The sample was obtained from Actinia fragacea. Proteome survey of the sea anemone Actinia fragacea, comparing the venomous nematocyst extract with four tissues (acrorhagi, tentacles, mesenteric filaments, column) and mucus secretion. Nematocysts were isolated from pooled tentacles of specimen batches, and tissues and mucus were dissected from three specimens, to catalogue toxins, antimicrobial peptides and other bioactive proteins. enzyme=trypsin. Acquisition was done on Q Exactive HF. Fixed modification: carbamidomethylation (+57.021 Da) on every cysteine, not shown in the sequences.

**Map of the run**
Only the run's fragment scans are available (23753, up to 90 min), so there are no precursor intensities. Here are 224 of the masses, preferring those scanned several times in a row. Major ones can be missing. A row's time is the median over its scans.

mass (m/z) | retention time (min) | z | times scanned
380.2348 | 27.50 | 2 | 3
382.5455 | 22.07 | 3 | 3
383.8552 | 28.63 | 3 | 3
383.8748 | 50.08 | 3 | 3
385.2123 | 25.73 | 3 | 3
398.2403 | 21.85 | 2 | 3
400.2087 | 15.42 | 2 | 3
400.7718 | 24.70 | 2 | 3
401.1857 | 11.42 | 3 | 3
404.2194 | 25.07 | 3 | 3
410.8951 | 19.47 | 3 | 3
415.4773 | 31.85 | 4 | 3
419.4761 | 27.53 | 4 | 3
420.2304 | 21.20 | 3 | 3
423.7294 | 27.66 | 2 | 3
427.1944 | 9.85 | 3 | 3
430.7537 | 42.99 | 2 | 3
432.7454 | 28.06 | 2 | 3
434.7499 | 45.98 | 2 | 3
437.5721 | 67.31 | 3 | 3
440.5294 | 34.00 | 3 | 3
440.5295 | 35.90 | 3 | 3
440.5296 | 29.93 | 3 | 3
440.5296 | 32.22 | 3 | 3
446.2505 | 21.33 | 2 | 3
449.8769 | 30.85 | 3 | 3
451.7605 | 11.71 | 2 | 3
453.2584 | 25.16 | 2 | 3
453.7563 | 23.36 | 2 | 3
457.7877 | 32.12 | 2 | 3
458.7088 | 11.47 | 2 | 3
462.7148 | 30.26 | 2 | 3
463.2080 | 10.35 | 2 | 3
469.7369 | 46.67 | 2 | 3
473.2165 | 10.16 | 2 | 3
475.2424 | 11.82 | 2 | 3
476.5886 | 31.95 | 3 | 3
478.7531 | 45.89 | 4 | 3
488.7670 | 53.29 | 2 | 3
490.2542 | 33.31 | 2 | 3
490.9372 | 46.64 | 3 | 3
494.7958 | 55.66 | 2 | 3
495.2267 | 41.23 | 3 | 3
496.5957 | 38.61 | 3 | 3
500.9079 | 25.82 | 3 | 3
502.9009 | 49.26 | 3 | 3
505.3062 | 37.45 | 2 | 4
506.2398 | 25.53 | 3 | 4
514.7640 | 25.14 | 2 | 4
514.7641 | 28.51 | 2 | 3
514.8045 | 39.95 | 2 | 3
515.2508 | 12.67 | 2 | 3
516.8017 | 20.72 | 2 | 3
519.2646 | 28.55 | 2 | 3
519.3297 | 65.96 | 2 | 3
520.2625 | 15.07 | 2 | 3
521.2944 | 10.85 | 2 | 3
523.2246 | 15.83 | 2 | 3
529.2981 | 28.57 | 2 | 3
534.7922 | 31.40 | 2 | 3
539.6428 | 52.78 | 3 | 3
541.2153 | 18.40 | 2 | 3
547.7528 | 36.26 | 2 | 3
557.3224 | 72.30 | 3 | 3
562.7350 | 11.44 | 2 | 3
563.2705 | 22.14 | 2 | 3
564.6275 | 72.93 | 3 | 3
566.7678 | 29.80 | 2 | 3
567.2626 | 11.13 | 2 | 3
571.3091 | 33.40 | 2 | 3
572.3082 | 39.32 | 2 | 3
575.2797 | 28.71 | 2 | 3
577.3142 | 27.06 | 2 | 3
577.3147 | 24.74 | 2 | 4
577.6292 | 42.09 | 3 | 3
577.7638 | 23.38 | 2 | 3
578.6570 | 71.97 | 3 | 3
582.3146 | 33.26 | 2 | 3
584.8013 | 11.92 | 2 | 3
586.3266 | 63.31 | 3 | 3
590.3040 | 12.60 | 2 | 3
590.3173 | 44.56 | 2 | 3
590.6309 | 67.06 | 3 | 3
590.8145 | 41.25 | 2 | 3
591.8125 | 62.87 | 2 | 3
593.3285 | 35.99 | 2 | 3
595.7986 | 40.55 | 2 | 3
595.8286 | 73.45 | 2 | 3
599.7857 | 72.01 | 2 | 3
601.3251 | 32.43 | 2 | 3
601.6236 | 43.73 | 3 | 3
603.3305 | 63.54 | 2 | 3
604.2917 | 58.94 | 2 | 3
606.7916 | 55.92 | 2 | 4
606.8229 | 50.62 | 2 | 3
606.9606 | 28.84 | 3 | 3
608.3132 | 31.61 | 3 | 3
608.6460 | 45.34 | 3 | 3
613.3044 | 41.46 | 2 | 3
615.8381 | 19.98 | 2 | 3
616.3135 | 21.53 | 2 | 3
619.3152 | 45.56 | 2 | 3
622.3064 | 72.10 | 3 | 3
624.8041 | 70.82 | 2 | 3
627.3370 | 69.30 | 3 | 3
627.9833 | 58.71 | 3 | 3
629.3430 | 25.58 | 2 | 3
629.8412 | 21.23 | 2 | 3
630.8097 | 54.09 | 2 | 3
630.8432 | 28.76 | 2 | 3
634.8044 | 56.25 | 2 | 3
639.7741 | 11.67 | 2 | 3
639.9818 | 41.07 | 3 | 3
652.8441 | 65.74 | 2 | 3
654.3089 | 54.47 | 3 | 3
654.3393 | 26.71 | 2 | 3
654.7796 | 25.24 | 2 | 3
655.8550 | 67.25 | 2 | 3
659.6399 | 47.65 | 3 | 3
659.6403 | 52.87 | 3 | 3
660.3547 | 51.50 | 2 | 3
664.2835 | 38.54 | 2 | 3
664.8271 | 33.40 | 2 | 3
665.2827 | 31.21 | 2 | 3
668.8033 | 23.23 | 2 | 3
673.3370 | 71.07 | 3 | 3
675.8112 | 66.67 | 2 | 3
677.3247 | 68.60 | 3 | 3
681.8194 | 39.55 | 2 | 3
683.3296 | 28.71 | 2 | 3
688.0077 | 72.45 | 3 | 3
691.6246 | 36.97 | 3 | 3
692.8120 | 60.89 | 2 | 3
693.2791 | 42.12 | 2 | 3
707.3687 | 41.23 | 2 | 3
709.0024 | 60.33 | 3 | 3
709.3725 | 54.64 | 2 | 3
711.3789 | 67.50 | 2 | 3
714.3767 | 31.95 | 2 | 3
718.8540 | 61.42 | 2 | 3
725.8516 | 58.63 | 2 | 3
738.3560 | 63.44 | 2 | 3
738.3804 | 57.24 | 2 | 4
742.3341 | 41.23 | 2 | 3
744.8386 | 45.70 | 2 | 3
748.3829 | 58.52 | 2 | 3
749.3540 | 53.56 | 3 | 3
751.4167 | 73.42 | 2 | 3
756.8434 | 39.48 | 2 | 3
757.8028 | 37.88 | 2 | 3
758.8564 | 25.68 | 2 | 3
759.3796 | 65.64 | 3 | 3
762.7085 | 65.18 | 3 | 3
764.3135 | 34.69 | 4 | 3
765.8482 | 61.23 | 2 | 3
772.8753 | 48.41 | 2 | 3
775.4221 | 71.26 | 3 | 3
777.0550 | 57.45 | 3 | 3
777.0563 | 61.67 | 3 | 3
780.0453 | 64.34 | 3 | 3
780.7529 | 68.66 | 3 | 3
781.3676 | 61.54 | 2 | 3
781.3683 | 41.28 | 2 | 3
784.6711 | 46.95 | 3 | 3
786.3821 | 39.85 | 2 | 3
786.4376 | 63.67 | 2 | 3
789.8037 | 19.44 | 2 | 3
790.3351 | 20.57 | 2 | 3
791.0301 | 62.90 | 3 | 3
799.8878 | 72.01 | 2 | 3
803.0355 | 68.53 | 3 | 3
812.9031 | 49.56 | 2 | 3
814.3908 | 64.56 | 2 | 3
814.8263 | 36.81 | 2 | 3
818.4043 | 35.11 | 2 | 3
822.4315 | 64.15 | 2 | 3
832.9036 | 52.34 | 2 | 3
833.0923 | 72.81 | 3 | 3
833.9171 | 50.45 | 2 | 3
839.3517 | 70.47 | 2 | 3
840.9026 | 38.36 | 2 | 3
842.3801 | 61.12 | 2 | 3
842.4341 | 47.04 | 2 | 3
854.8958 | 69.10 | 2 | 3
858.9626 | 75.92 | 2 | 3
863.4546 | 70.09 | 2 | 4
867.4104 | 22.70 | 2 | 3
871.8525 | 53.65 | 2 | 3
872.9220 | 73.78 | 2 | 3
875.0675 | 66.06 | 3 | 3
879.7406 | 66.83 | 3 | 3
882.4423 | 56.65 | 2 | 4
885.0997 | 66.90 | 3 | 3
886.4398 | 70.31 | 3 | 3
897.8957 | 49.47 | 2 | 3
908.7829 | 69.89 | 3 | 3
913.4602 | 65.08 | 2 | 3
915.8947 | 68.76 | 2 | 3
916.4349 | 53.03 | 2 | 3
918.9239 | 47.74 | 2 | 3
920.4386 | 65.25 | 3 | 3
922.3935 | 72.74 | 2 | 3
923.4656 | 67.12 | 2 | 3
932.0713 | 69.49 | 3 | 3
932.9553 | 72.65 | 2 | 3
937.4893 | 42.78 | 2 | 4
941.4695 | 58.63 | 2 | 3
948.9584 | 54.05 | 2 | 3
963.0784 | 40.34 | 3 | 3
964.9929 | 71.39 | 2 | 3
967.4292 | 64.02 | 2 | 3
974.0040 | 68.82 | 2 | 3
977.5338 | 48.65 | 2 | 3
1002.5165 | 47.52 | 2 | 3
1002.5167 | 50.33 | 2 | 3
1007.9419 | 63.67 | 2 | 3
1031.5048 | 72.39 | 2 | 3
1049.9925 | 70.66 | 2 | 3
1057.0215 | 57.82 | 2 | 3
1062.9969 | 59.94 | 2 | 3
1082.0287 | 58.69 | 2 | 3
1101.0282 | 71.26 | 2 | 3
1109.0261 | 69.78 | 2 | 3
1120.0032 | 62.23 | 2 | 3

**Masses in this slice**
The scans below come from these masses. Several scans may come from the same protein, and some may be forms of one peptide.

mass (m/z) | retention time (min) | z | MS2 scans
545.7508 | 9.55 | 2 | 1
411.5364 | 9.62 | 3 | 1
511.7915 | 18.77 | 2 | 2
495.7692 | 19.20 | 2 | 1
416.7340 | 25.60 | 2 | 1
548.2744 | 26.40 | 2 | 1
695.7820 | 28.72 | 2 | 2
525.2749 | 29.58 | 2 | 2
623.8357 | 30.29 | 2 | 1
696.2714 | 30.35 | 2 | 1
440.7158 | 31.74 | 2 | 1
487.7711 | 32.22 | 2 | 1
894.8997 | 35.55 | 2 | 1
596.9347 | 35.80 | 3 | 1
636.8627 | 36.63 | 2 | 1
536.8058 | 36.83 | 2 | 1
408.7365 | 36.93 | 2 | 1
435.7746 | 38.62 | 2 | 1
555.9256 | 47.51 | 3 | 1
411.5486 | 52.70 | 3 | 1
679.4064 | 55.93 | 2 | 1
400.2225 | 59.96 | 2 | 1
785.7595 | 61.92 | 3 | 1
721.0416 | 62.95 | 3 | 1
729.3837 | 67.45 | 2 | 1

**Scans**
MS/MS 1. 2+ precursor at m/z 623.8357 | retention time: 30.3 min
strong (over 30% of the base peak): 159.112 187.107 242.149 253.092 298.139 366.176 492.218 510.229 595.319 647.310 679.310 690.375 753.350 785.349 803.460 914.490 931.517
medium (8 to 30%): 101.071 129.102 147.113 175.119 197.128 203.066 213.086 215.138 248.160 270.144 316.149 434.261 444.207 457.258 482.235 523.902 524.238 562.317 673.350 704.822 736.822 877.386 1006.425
Putative peptide: DSIQIQQSVTK
Match probability: 99%
Lower-ranked matches: n/a
Peak assignments: imm Q = 101.071 | y1-H2O = 129.102 | y1 = 147.113 | b2 = 203.066 | y2 = 248.160 | b3-H2O = 298.139 | b3 = 316.149 | y4 = 434.261 | b4 = 444.207 | y8-H2O²⁺ = 457.258 | y5 = 562.317 | y6-NH3 = 673.350 | y6 = 690.375 | y7 = 803.460 | y8-NH3 = 914.490 | y8 = 931.517

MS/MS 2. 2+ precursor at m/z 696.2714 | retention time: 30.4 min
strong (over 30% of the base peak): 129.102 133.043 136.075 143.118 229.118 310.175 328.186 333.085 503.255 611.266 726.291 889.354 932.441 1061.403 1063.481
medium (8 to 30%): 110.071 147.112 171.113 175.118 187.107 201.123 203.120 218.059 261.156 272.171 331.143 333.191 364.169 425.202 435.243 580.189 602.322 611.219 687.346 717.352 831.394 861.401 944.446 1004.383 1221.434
Putative peptide: GLCGDYN[+0.9840]GEDYK
Match probability: 99%
Lower-ranked matches: n/a
Peak assignments: y1-H2O = 129.102 | imm C(cam) = 133.043 | imm Y = 136.075 | a2 = 143.118 | y1 = 147.112 | b2 = 171.113 | int CG = 218.059 | y2 = 310.175 | b3 = 331.143 | int CGD = 333.085 | y3 = 425.202 | y10²⁺ = 611.219 | y5 = 611.266 | y6 = 726.291 | y7 = 889.354 | y8 = 1004.383 | y9 = 1061.403 | y10 = 1221.434

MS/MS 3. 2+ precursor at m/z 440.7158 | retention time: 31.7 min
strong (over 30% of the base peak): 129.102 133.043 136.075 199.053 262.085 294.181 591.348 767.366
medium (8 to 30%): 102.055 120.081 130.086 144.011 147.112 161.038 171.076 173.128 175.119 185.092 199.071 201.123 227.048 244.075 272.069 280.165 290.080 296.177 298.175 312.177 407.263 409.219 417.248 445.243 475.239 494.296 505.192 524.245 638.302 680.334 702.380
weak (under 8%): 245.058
Putative peptide: CEPSLFK
Match probability: 99%
Lower-ranked matches: n/a
Peak assignments: imm E = 102.055 | imm F = 120.081 | y1-H2O = 129.102 | y1-NH3 = 130.086 | a1 = 133.043 | y1 = 147.112 | int SL-CO = 173.128 | int PS = 185.092 | int SL = 201.123 | a2 = 262.085 | b2-H2O = 272.069 | int PSL-H2O = 280.165 | b2 = 290.080 | y2 = 294.181 | y5²⁺ = 296.177 | int PSL = 298.175 | y3 = 407.263 | int PSLF = 445.243 | y4 = 494.296 | y5 = 591.348 | y6-H2O = 702.380

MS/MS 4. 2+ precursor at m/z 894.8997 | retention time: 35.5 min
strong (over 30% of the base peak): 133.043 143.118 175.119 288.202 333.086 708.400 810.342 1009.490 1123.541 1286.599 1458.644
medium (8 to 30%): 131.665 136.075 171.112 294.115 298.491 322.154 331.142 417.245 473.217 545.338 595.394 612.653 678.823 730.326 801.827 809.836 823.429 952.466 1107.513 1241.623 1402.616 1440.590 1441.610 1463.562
Relative to scan 2, this peptide measures about 397.26 Da heavier. Recurring here: scan 2's b2 and b3. Shifted by that mass, divided by the ion's charge: that scan's y6 to 1123.541 (y9 here), y7 to 1286.599 (y10 here), y9 to 1458.644 (y12 here), y10²⁺ to 809.836 (y13²⁺ here).
Putative peptide: GLCGDYNGEDYKELR
Match probability: 99%
Lower-ranked matches: n/a
Peak assignments: imm C(cam) = 133.043 | imm Y = 136.075 | a2 = 143.118 | b2 = 171.112 | y1 = 175.119 | y2 = 288.202 | b3 = 331.142 | int CGD = 333.086 | y3 = 417.245 | y4 = 545.338 | y5 = 708.400 | y13²⁺ = 809.836 | y13²⁺ 13C = 810.342 | y6 = 823.429 | y7 = 952.466 | y8 = 1009.490 | y9 = 1123.541 | y10 = 1286.599 | y12-NH3 = 1441.610 | y12 = 1458.644

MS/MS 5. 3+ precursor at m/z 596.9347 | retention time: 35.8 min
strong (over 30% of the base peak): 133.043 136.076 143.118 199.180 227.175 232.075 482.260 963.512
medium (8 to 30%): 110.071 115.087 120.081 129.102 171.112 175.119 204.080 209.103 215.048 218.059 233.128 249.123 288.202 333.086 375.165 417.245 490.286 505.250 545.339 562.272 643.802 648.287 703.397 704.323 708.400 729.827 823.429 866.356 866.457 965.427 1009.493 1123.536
The same neutral mass as scan 4, in a different charge state and at about the same time. Recurring here: scan 4's y1, y2, y3, y4, y5, y6, y8 and y9.
Putative peptide: GLCGDYNGEDYKELR
Match probability: 99%
Lower-ranked matches: n/a
Peak assignments: imm C(cam) = 133.043 | imm Y = 136.076 | a2 = 143.118 | b2 = 171.112 | y1 = 175.119 | y2 = 288.202 | int CGD = 333.086 | y3 = 417.245 | y8²⁺ = 505.250 | y4 = 545.339 | y9²⁺ = 562.272 | y10²⁺ = 643.802 | y5 = 708.400 | y12²⁺ = 729.827 | y6 = 823.429 | y8 = 1009.493 | y9 = 1123.536

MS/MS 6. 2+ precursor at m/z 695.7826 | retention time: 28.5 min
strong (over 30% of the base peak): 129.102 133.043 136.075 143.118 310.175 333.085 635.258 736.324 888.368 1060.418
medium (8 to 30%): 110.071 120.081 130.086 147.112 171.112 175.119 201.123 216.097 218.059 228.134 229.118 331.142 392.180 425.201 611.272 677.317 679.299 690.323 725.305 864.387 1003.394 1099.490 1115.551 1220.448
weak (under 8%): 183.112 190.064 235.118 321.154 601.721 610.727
Relative to scan 2, this peptide measures about 0.98 Da lighter. The peaks in common include that scan's b2, b3, y1, y2 and y3. Moved by the same mass: that scan's y6 to 725.305, y7 to 888.368, y8 to 1003.394, y9 to 1060.418, y10 to 1220.448.
Putative peptide: GLCGDYNGEDYK
Match probability: 99%
Lower-ranked matches: n/a
Peak assignments: y1-H2O = 129.102 | y1-NH3 = 130.086 | imm C(cam) = 133.043 | imm Y = 136.075 | a2 = 143.118 | y1 = 147.112 | b2 = 171.112 | int CG-CO = 190.064 | int CG = 218.059 | y2 = 310.175 | b3 = 331.142 | int CGD = 333.085 | y3 = 425.201 | y10-H2O²⁺ = 601.721 | y10²⁺ = 610.727 | y6 = 725.305 | y7 = 888.368 | y8 = 1003.394 | y9 = 1060.418 | y10 = 1220.448

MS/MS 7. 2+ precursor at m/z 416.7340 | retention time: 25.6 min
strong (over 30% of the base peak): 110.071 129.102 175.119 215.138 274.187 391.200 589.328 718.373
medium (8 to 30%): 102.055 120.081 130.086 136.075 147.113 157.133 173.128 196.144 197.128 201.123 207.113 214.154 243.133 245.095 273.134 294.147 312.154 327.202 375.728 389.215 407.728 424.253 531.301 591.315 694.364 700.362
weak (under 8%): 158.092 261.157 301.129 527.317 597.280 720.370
Putative peptide: QLSLPM[+15.9949]K
Match probability: 90%
Lower-ranked matches: IESIDVR via the M+1 peak (prob. 5%)
The evidence is split between these peptides.
Peak assignments (first sequence): y1-H2O = 129.102 | y1-NH3 = 130.086 | y1 = 147.113 | a2 = 214.154 | y2 = 294.147 | b3-NH3 = 312.154 | y3-CH4SO = 327.202 | y3 = 391.200 | parent-H2O²⁺ = 407.728 | b4-H2O = 424.253 | y5-CH4SO = 527.317 | y5 = 591.315

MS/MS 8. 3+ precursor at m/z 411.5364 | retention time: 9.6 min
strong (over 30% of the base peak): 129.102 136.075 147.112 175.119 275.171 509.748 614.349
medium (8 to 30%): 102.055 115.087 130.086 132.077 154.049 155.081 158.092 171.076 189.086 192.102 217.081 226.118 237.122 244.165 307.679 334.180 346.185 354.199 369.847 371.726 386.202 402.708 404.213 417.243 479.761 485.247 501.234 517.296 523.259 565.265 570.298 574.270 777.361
Putative peptide: NCTDKPLEGAK
Match probability: 99%
Lower-ranked matches: n/a
Peak assignments: imm E = 102.055 | y1-H2O = 129.102 | y1-NH3 = 130.086 | y1 = 147.112 | y3 = 275.171 | y6²⁺ = 307.679 | y7²⁺ = 371.726 | y4-H2O = 386.202 | y4 = 404.213 | y9²⁺ = 479.761 | y5 = 517.296 | y6 = 614.349

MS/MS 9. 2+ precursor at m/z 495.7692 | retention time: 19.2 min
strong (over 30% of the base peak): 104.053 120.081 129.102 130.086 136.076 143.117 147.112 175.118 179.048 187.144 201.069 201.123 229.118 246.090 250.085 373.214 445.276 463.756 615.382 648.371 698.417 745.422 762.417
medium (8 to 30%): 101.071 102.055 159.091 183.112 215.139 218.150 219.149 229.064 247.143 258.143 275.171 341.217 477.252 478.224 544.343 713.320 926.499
Putative peptide: VEM[+15.9949]AVGLQK
Match probability: 99%
Lower-ranked matches: n/a
Peak assignments: imm Q = 101.071 | imm E = 102.055 | imm M = 104.053 | y1-H2O = 129.102 | y1-NH3 = 130.086 | y1 = 147.112 | a2 = 201.123 | b2 = 229.118 | y2-NH3 = 258.143 | y2 = 275.171 | int AVGL = 341.217 | y4 = 445.276 | y5 = 544.343 | y6 = 615.382 | y7-CH4SO = 698.417 | y7 = 762.417

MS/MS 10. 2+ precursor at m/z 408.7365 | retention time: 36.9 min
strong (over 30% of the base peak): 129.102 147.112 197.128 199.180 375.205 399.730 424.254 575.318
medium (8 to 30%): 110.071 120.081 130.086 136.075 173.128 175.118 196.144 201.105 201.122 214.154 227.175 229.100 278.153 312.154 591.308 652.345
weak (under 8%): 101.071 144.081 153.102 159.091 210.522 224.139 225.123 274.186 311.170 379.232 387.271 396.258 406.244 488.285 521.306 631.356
Against scan 7, the neutral mass is about 16.00 Da lighter. The peaks in common include scan 7's y1. Moved by the same mass: that scan's y2 to 278.153, y3 to 375.205, y5 to 575.318.
Putative peptide: QLSLPMK
Match probability: 99%
Lower-ranked matches: n/a
Peak assignments: a1 = 101.071 | y1-H2O = 129.102 | y1-NH3 = 130.086 | y1 = 147.112 | int LS-CO = 173.128 | int PM-CO = 201.105 | int LS = 201.122 | a2 = 214.154 | b2-H2O = 224.139 | b2-NH3 = 225.123 | int PM = 229.100 | y2 = 278.153 | b3-H2O = 311.170 | b3-NH3 = 312.154 | y3 = 375.205 | parent-H2O²⁺ = 399.730 | b4-H2O = 424.254 | y4 = 488.285 | b5-H2O = 521.306 | y5 = 575.318 | b6-H2O = 652.345

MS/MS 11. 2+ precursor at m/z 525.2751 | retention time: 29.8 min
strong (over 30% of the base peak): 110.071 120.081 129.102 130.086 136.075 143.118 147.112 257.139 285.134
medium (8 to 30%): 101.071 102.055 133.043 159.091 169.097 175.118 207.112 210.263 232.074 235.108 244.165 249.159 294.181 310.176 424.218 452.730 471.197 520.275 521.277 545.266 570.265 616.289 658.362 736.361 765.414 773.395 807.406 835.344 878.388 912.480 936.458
Putative peptide: HFIEVNYK
Match probability: 99%
Lower-ranked matches: n/a
Peak assignments: imm E = 102.055 | imm H = 110.071 | imm F = 120.081 | y1-H2O = 129.102 | y1-NH3 = 130.086 | imm Y = 136.075 | y1 = 147.112 | a2 = 257.139 | b2 = 285.134 | y2 = 310.176 | y3 = 424.218 | y6 = 765.414 | y7 = 912.480

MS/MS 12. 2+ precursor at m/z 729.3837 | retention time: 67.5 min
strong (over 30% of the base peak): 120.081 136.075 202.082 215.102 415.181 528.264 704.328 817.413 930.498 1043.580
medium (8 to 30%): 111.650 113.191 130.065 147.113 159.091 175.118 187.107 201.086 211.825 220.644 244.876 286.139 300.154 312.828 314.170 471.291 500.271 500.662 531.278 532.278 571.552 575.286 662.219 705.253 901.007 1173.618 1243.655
Putative peptide: DVAELLLENTANR
Match probability: 99%
Lower-ranked matches: n/a
Peak assignments: y1 = 175.118 | a2 = 187.107 | int AE = 201.086 | b2 = 215.102 | b3 = 286.139 | int VAE = 300.154 | int AEL = 314.170 | b4 = 415.181 | a5 = 500.271 | b5 = 528.264 | y5 = 575.286 | y6 = 704.328 | y7 = 817.413 | y8 = 930.498 | y9 = 1043.580 | y11 = 1243.655

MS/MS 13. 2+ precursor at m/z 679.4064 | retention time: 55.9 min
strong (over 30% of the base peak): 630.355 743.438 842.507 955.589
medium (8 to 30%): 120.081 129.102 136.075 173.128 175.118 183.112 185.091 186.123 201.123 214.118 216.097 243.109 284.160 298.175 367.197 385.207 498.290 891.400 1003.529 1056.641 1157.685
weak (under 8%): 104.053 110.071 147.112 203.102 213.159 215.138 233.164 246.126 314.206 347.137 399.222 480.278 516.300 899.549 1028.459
Putative peptide: VTTTIVLPISGTR
Match probability: 99%
Lower-ranked matches: n/a
Peak assignments: a2 = 173.128 | y1 = 175.118 | b2-H2O = 183.112 | int TT-H2O = 185.091 | b2 = 201.123 | int TT = 203.102 | int IV = 213.159 | int TI = 215.138 | b3-H2O = 284.160 | int PIS = 298.175 | int TIV = 314.206 | b4-H2O = 385.207 | b5-H2O = 498.290 | b5 = 516.300 | y6 = 630.355 | y7 = 743.438 | y8 = 842.507 | y9 = 955.589 | y10 = 1056.641 | y11 = 1157.685

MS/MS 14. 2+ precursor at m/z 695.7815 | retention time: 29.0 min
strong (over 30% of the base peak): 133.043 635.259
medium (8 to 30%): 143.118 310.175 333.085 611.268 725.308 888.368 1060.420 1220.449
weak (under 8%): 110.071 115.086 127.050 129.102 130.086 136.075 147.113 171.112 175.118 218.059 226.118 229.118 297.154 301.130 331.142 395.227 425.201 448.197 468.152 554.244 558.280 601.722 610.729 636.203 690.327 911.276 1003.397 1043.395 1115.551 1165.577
The same precursor as scan 6. Shared peaks include scan 6's y2, y3, y6, y7, y8, y9, y10 and y10²⁺.
Putative peptide: GLCGDYNGEDYK
Match probability: 99%
Lower-ranked matches: n/a
Peak assignments: y1-H2O = 129.102 | y1-NH3 = 130.086 | imm C(cam) = 133.043 | imm Y = 136.075 | a2 = 143.118 | y1 = 147.113 | b2 = 171.112 | int CG = 218.059 | y2 = 310.175 | b3 = 331.142 | int CGD = 333.085 | y3 = 425.201 | y4 = 554.244 | y10-H2O²⁺ = 601.722 | y10²⁺ = 610.729 | y5 = 611.268 | y6 = 725.308 | y7 = 888.368 | y8 = 1003.397 | y9-NH3 = 1043.395 | y9 = 1060.420 | y10 = 1220.449

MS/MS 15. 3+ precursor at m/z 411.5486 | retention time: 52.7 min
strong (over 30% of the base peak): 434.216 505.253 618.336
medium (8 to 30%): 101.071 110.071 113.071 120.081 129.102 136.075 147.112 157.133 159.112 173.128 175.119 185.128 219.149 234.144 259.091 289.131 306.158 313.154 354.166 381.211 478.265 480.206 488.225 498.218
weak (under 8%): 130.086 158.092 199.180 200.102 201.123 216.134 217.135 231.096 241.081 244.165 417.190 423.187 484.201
Putative peptide: EEISGVLAQMR
Match probability: 99%
Lower-ranked matches: n/a
Peak assignments: imm Q = 101.071 | int LA-CO = 157.133 | y1-NH3 = 158.092 | int IS-CO = 173.128 | y1 = 175.119 | int LA = 185.128 | int AQ = 200.102 | int IS = 201.123 | a2 = 231.096 | b2-H2O = 241.081 | b2 = 259.091 | y2-NH3 = 289.131 | y2 = 306.158 | b3-H2O = 354.166 | y3-NH3 = 417.190 | y3 = 434.216 | y4-NH3 = 488.225 | b5-H2O = 498.218 | y4 = 505.253 | y5 = 618.336

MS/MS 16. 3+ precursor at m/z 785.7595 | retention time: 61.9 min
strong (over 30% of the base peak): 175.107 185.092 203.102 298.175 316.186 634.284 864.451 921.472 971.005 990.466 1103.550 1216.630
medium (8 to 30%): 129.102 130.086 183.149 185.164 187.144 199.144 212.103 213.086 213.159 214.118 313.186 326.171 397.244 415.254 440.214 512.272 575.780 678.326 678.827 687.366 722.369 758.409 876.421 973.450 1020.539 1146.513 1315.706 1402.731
Putative peptide: TTIVVNPN[+0.9840]LSVLINNKPCTEK
Match probability: 95%
Lower-ranked matches: n/a
Peak assignments: y1-H2O = 129.102 | y1-NH3 = 130.086 | a2 = 175.107 | b2-H2O = 185.092 | int IV-CO = 185.164 | int VV = 199.144 | b2 = 203.102 | int NP = 212.103 | int PN[+0.9840] = 213.086 | int IV = 213.159 | int VN = 214.118 | b3-H2O = 298.175 | int VVN = 313.186 | b3 = 316.186 | int PN[+0.9840]L = 326.171 | b4-H2O = 397.244 | b4 = 415.254 | int NPN[+0.9840]L = 440.214 | int PN[+0.9840]LSV = 512.272 | y5 = 634.284 | y13²⁺ = 758.409 | y15²⁺ = 864.451 | y7 = 876.421 | y16²⁺ = 921.472 | y17²⁺ = 971.005 | y8 = 990.466 | y18²⁺ = 1020.539 | y9 = 1103.550 | y10 = 1216.630 | y11 = 1315.706 | y12 = 1402.731

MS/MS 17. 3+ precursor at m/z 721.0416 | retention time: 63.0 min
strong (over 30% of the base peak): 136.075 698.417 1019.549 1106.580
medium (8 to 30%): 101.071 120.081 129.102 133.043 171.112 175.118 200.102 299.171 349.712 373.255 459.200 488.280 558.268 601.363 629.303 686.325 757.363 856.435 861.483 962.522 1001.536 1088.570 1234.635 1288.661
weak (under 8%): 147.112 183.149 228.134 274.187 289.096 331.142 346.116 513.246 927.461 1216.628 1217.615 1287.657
Putative peptide: LGCGAVAGAVAQSGTYPLDVVR
Match probability: 99%
Lower-ranked matches: n/a
Peak assignments: imm Q = 101.071 | imm C(cam) = 133.043 | imm Y = 136.075 | b2 = 171.112 | y1 = 175.118 | int AQ = 200.102 | int GAV = 228.134 | y2 = 274.187 | int CGA = 289.096 | int VAQ = 299.171 | b3 = 331.142 | int GCGA = 346.116 | y6²⁺ = 349.712 | y3 = 373.255 | b5 = 459.200 | y4 = 488.280 | b6 = 558.268 | y5 = 601.363 | b7 = 629.303 | b8 = 686.325 | y6 = 698.417 | b9 = 757.363 | b10 = 856.435 | y7 = 861.483 | b11 = 927.461 | y8 = 962.522 | y9-H2O = 1001.536 | y9 = 1019.549 | y10-H2O = 1088.570 | y10 = 1106.580 | y11-H2O = 1216.628 | y11-NH3 = 1217.615 | y11 = 1234.635 | y12-H2O = 1287.657 | y12-H2O 13C = 1288.661

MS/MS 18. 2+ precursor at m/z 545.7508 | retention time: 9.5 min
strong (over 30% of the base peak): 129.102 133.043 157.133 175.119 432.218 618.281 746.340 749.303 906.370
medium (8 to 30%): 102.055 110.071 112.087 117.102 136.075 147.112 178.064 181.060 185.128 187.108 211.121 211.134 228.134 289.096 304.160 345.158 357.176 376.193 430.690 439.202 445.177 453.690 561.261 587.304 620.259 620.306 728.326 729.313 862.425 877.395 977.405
Putative peptide: LACQGEGAER
Match probability: 99%
Lower-ranked matches: n/a
Peak assignments: imm E = 102.055 | imm R-NH3 = 112.087 | imm C(cam) = 133.043 | a2 = 157.133 | y1 = 175.119 | b2 = 185.128 | int CQ = 289.096 | y2 = 304.160 | b3 = 345.158 | y4 = 432.218 | y8-NH3²⁺ = 445.177 | y8²⁺ = 453.690 | y5 = 561.261 | y6 = 618.281 | y7-H2O = 728.326 | y7-NH3 = 729.313 | y7 = 746.340 | y8 = 906.370 | y9 = 977.405

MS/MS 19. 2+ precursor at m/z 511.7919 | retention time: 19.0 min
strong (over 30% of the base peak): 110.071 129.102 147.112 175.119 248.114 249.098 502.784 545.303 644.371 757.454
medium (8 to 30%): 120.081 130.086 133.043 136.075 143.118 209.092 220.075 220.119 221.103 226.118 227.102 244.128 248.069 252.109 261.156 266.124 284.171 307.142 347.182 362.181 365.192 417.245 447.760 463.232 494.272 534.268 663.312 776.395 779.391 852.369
Putative peptide: QHIVQLER
Match probability: 99%
Lower-ranked matches: n/a
Peak assignments: imm H = 110.071 | y1 = 175.119 | b2-H2O = 248.114 | b2-NH3 = 249.098 | b2 = 266.124 | b3-NH3 = 362.181 | y3 = 417.245 | y7²⁺ = 447.760 | parent-H2O²⁺ = 502.784 | y4 = 545.303 | y5 = 644.371 | y6 = 757.454

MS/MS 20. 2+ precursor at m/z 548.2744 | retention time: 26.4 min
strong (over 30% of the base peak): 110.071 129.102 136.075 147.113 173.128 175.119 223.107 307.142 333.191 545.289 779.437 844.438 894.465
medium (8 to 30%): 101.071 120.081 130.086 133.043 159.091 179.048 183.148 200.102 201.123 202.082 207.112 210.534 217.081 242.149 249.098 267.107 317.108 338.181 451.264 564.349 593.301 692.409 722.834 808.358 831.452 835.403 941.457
Putative peptide: SNDSQILYR
Match probability: 99%
Lower-ranked matches: n/a
Peak assignments: imm Q = 101.071 | imm Y = 136.075 | y1 = 175.119 | b2 = 202.082 | b3 = 317.108 | y2 = 338.181 | y3 = 451.264 | y4 = 564.349 | y5 = 692.409 | y6 = 779.437 | y7 = 894.465

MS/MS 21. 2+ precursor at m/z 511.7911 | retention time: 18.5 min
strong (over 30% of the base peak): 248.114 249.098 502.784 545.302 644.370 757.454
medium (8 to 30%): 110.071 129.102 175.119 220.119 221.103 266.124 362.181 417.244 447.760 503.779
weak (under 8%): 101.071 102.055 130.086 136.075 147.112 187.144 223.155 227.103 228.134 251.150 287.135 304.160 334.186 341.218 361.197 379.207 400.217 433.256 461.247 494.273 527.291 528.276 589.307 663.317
Same precursor as scan 19. The peaks in common include that scan's b2, y1, y3, y4, y5, y6 and y7²⁺.
Putative peptide: QHIVQLER
Match probability: 99%
Lower-ranked matches: n/a
Peak assignments: a1 = 101.071 | imm E = 102.055 | imm H = 110.071 | y1 = 175.119 | int HI-CO = 223.155 | int VQ = 228.134 | b2-H2O = 248.114 | b2-NH3 = 249.098 | int HI = 251.150 | b2 = 266.124 | y2-NH3 = 287.135 | y2 = 304.160 | int IVQ = 341.218 | b3-H2O = 361.197 | b3-NH3 = 362.181 | b3 = 379.207 | y3-NH3 = 400.217 | y3 = 417.244 | y7²⁺ = 447.760 | b4-NH3 = 461.247 | parent-H2O²⁺ = 502.784 | y4-H2O = 527.291 | y4-NH3 = 528.276 | y4 = 545.302 | b5-NH3 = 589.307 | y5 = 644.370 | y6 = 757.454

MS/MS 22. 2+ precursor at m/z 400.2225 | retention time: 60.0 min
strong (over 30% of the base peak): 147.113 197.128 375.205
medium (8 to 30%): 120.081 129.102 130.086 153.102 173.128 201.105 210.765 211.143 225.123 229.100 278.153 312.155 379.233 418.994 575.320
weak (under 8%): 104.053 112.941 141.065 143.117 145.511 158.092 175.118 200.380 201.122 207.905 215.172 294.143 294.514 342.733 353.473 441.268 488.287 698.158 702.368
Compared with scan 10, the neutral mass is about 17.03 Da lighter. Shared peaks include scan 10's y1, y2, y3, y4 and y5.
Putative peptide: [-17.0265]-QLSLPMK
Match probability: 99%
Lower-ranked matches: n/a
Peak assignments: imm M = 104.053 | y1-H2O = 129.102 | y1-NH3 = 130.086 | y1 = 147.113 | int LS-CO = 173.128 | a2 = 197.128 | int PM-CO = 201.105 | int LS = 201.122 | int LP = 211.143 | b2 = 225.123 | int PM = 229.100 | y2 = 278.153 | b3-H2O = 294.143 | b3 = 312.155 | y3 = 375.205 | y4 = 488.287 | y5 = 575.320

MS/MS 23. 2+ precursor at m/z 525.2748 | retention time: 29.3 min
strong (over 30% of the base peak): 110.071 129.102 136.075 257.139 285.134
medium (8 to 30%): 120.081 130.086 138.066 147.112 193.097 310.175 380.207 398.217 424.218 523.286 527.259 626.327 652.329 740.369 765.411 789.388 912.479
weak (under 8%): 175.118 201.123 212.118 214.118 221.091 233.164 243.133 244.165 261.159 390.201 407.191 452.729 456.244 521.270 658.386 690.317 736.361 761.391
Same precursor as scan 11. Recurring here: scan 11's b2, y1, y2, y3, y6 and y7.
Putative peptide: HFIEVNYK
Match probability: 99%
Lower-ranked matches: n/a
Peak assignments: imm H = 110.071 | imm F = 120.081 | y1-H2O = 129.102 | y1-NH3 = 130.086 | imm Y = 136.075 | y1 = 147.112 | int VN = 214.118 | int FI-CO = 233.164 | int IE = 243.133 | a2 = 257.139 | int FI = 261.159 | b2 = 285.134 | y2 = 310.175 | b3-H2O = 380.207 | int FIE = 390.201 | b3 = 398.217 | y3-NH3 = 407.191 | y3 = 424.218 | int IEVN = 456.244 | y4 = 523.286 | b4 = 527.259 | b5 = 626.327 | y5 = 652.329 | b6 = 740.369 | y6 = 765.411 | y7 = 912.479

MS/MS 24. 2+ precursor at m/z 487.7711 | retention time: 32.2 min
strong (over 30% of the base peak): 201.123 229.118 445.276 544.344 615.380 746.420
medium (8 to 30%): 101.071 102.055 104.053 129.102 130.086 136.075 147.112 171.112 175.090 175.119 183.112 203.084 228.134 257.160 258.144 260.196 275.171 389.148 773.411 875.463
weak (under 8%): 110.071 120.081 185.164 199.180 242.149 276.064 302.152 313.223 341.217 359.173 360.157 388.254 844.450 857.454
Relative to scan 9, the neutral mass is about 16.00 Da lighter. Recurring here: scan 9's b2, y1, y2, y4, y5 and y6. Moved by the same mass: that scan's y7 to 746.420.
Putative peptide: VEMAVGLQK
Match probability: 99%
Lower-ranked matches: n/a
Peak assignments: imm Q = 101.071 | imm E = 102.055 | imm M = 104.053 | y1-H2O = 129.102 | y1-NH3 = 130.086 | y1 = 147.112 | int AV = 171.112 | int MA-CO = 175.090 | a2 = 201.123 | int MA = 203.084 | int AVG = 228.134 | b2 = 229.118 | int LQ = 242.149 | y2-H2O = 257.160 | y2-NH3 = 258.144 | y2 = 275.171 | int MAV = 302.152 | int AVGL = 341.217 | int MAVG = 359.173 | b3 = 360.157 | y3 = 388.254 | y4 = 445.276 | y5 = 544.344 | y6 = 615.380 | y7 = 746.420 | y8-H2O = 857.454 | y8 = 875.463

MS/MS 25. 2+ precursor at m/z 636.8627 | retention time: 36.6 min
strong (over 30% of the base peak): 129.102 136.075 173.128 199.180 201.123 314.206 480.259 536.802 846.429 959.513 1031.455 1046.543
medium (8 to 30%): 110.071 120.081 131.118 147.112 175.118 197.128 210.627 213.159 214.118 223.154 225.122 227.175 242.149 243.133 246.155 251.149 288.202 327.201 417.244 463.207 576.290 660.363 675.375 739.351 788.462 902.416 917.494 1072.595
Putative peptide: SLLLGEKDEIR
Match probability: 99%
Lower-ranked matches: n/a
Peak assignments: a2 = 173.128 | y1 = 175.118 | int LL-CO = 199.180 | b2 = 201.123 | int EI-H2O = 225.122 | int LL = 227.175 | int EI = 243.133 | y2 = 288.202 | b3 = 314.206 | y3 = 417.244 | y8²⁺ = 480.259 | y9²⁺ = 536.802 | y5 = 660.363 | y7 = 846.429 | y8 = 959.513 | y9 = 1072.595

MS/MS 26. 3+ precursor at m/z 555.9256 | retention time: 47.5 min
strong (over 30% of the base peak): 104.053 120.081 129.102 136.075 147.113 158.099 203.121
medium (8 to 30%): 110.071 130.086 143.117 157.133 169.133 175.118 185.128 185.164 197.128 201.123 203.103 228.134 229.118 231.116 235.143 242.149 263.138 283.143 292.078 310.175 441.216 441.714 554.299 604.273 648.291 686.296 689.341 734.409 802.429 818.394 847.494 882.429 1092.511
Putative peptide: MVLDDGGDATHLMYK
Match probability: 99%
Lower-ranked matches: n/a
Peak assignments: imm M = 104.053 | imm H = 110.071 | y1-H2O = 129.102 | y1-NH3 = 130.086 | imm Y = 136.075 | y1 = 147.113 | int LD-CO = 201.123 | a2 = 203.121 | int LD = 229.118 | b2 = 231.116 | y2 = 310.175 | y3 = 441.216 | y4 = 554.299 | y11²⁺ = 604.273 | y10 = 1092.511

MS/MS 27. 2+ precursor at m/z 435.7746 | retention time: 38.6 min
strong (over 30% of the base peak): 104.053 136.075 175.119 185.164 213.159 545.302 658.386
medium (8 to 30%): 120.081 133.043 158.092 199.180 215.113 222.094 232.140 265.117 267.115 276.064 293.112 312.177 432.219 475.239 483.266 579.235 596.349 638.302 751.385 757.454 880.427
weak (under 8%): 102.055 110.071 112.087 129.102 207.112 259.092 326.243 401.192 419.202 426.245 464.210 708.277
Putative peptide: IVLLAEGR
Match probability: 99%
Lower-ranked matches: n/a
Peak assignments: imm E = 102.055 | imm R-NH3 = 112.087 | y1-NH3 = 158.092 | y1 = 175.119 | a2 = 185.164 | b2 = 213.159 | y2-NH3 = 215.113 | y2 = 232.140 | b3 = 326.243 | y4 = 432.219 | y5 = 545.302 | y6 = 658.386 | y7 = 757.454
Probable co-eluting peptide: MYEELYYHR [z=3] - y2 = 312.177 | y3 = 475.239 | y4 = 638.302 | y5 = 751.385 | y6 = 880.427

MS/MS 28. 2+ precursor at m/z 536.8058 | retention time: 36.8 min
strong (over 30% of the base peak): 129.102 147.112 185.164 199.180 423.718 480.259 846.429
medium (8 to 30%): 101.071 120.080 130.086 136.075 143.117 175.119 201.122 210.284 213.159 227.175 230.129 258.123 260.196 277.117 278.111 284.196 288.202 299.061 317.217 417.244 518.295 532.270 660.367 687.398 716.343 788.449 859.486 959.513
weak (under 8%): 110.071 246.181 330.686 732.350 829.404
Against scan 25, this peptide measures about 200.11 Da lighter. The peaks in common include scan 25's y1, y2, y3, y5, y7, y8 and y8²⁺.
Putative peptide: LLGEKDEIR
Match probability: 99%
Lower-ranked matches: n/a
Peak assignments: y1 = 175.119 | a2 = 199.180 | b2 = 227.175 | y4-NH3²⁺ = 258.123 | b3 = 284.196 | y2 = 288.202 | y5²⁺ = 330.686 | y3 = 417.244 | y7²⁺ = 423.718 | y8²⁺ = 480.259 | y4 = 532.270 | y5 = 660.367 | y7-NH3 = 829.404 | y7 = 846.429 | y8 = 959.513

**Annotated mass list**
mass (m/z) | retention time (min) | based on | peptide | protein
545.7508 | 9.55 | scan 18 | LACQGEGAER | Mitochondrial substrate carrier family protein V-like (A0A6P8IFM6)
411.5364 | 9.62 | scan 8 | NCTDKPLEGAK | Adenosylhomocysteinase (A0A6P8H9S9)
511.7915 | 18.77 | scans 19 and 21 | QHIVQLER | Vitellogenin-1-like isoform X1 (A0A6P8HU09)
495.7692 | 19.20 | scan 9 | VEM[+15.9949]AVGLQK | 60S ribosomal protein L36 (A0A6P8HDY7)
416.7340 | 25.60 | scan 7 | QLSLPM[+15.9949]K | Vitellogenin-1-like isoform X1 (A0A6P8HU09)
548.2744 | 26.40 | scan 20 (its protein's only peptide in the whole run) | SNDSQILYR | Kidney mitochondrial carrier protein 1-like (A0A6P8GYZ7) (rests on one peptide)
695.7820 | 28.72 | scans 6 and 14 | GLCGDYNGEDYK | Vitellogenin-1-like isoform X1 (A0A6P8HU09)
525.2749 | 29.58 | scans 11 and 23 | HFIEVNYK | Vitellogenin-1-like isoform X1 (A0A6P8HU09)
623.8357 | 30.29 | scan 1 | DSIQIQQSVTK | Vitellogenin-1-like isoform X1 (A0A6P8HU09)
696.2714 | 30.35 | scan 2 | GLCGDYN[+0.9840]GEDYK | Vitellogenin-1-like isoform X1 (A0A6P8HU09)
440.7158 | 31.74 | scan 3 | CEPSLFK | Vitellogenin-1-like isoform X1 (A0A6P8HU09)
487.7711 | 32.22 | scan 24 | VEMAVGLQK | 60S ribosomal protein L36 (A0A6P8HDY7)
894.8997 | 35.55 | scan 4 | GLCGDYNGEDYKELR | Vitellogenin-1-like isoform X1 (A0A6P8HU09)
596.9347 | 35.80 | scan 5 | GLCGDYNGEDYKELR | Vitellogenin-1-like isoform X1 (A0A6P8HU09)
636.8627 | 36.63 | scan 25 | SLLLGEKDEIR | Vitellogenin-1-like isoform X1 (A0A6P8HU09)
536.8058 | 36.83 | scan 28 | LLGEKDEIR | Vitellogenin-1-like isoform X1 (A0A6P8HU09)
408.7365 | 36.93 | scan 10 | QLSLPMK | Vitellogenin-1-like isoform X1 (A0A6P8HU09)
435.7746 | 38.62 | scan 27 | IVLLAEGR | Adenosylhomocysteinase (A0A6P8H9S9)
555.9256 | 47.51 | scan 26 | MVLDDGGDATHLMYK | Adenosylhomocysteinase (A0A6P8H9S9)
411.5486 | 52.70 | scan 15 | EEISGVLAQMR | 60S ribosomal protein L36 (A0A6P8HDY7)
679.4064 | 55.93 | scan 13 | VTTTIVLPISGTR | Uncharacterized protein LOC116303314 (A0A6P8IP87)
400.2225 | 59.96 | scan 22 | [-17.0265]-QLSLPMK | Vitellogenin-1-like isoform X1 (A0A6P8HU09)
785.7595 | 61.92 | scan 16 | TTIVVNPN[+0.9840]LSVLINNKPCTEK | Vitellogenin-1-like isoform X1 (A0A6P8HU09)
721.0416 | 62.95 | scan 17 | LGCGAVAGAVAQSGTYPLDVVR | Mitochondrial substrate carrier family protein V-like (A0A6P8IFM6)
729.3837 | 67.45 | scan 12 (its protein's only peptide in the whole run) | DVAELLLENTANR | Ankyrin repeat domain-containing protein 17-like (A0A6P8ISM6) (rests on one peptide)

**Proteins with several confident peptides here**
- Scans 1, 2, 3, 4, 5, 6, 7, 10, 11, 14, 16, 19, 21, 22, 23, 25 and 28: 10 peptides of Vitellogenin-1-like isoform X1 (LOC116292966, A0A6P8HU09, Actinia tenebrosa). These scans cover residues 842-852, 863-873, 912-918, 1032-1039, 1261-1267, 1353-1373, 1398-1405 and 1423-1437 of its 1458 residues.
- Scans 8, 26 and 27: 3 peptides of Adenosylhomocysteinase (LOC116289498, A0A6P8H9S9, Actinia tenebrosa). These scans cover residues 123-133, 211-225 and 420-427 of its 516 residues.
- Scans 9, 15 and 24: 2 peptides of 60S ribosomal protein L36 (LOC116291596, A0A6P8HDY7, Actinia tenebrosa). These scans cover residues 5-13 and 88-98 of its 102 residues.
- Scans 17 and 18: 2 peptides of Mitochondrial substrate carrier family protein V-like (LOC116300715, A0A6P8IFM6, Actinia tenebrosa). These scans cover residues 507-516 and 597-618 of its 689 residues.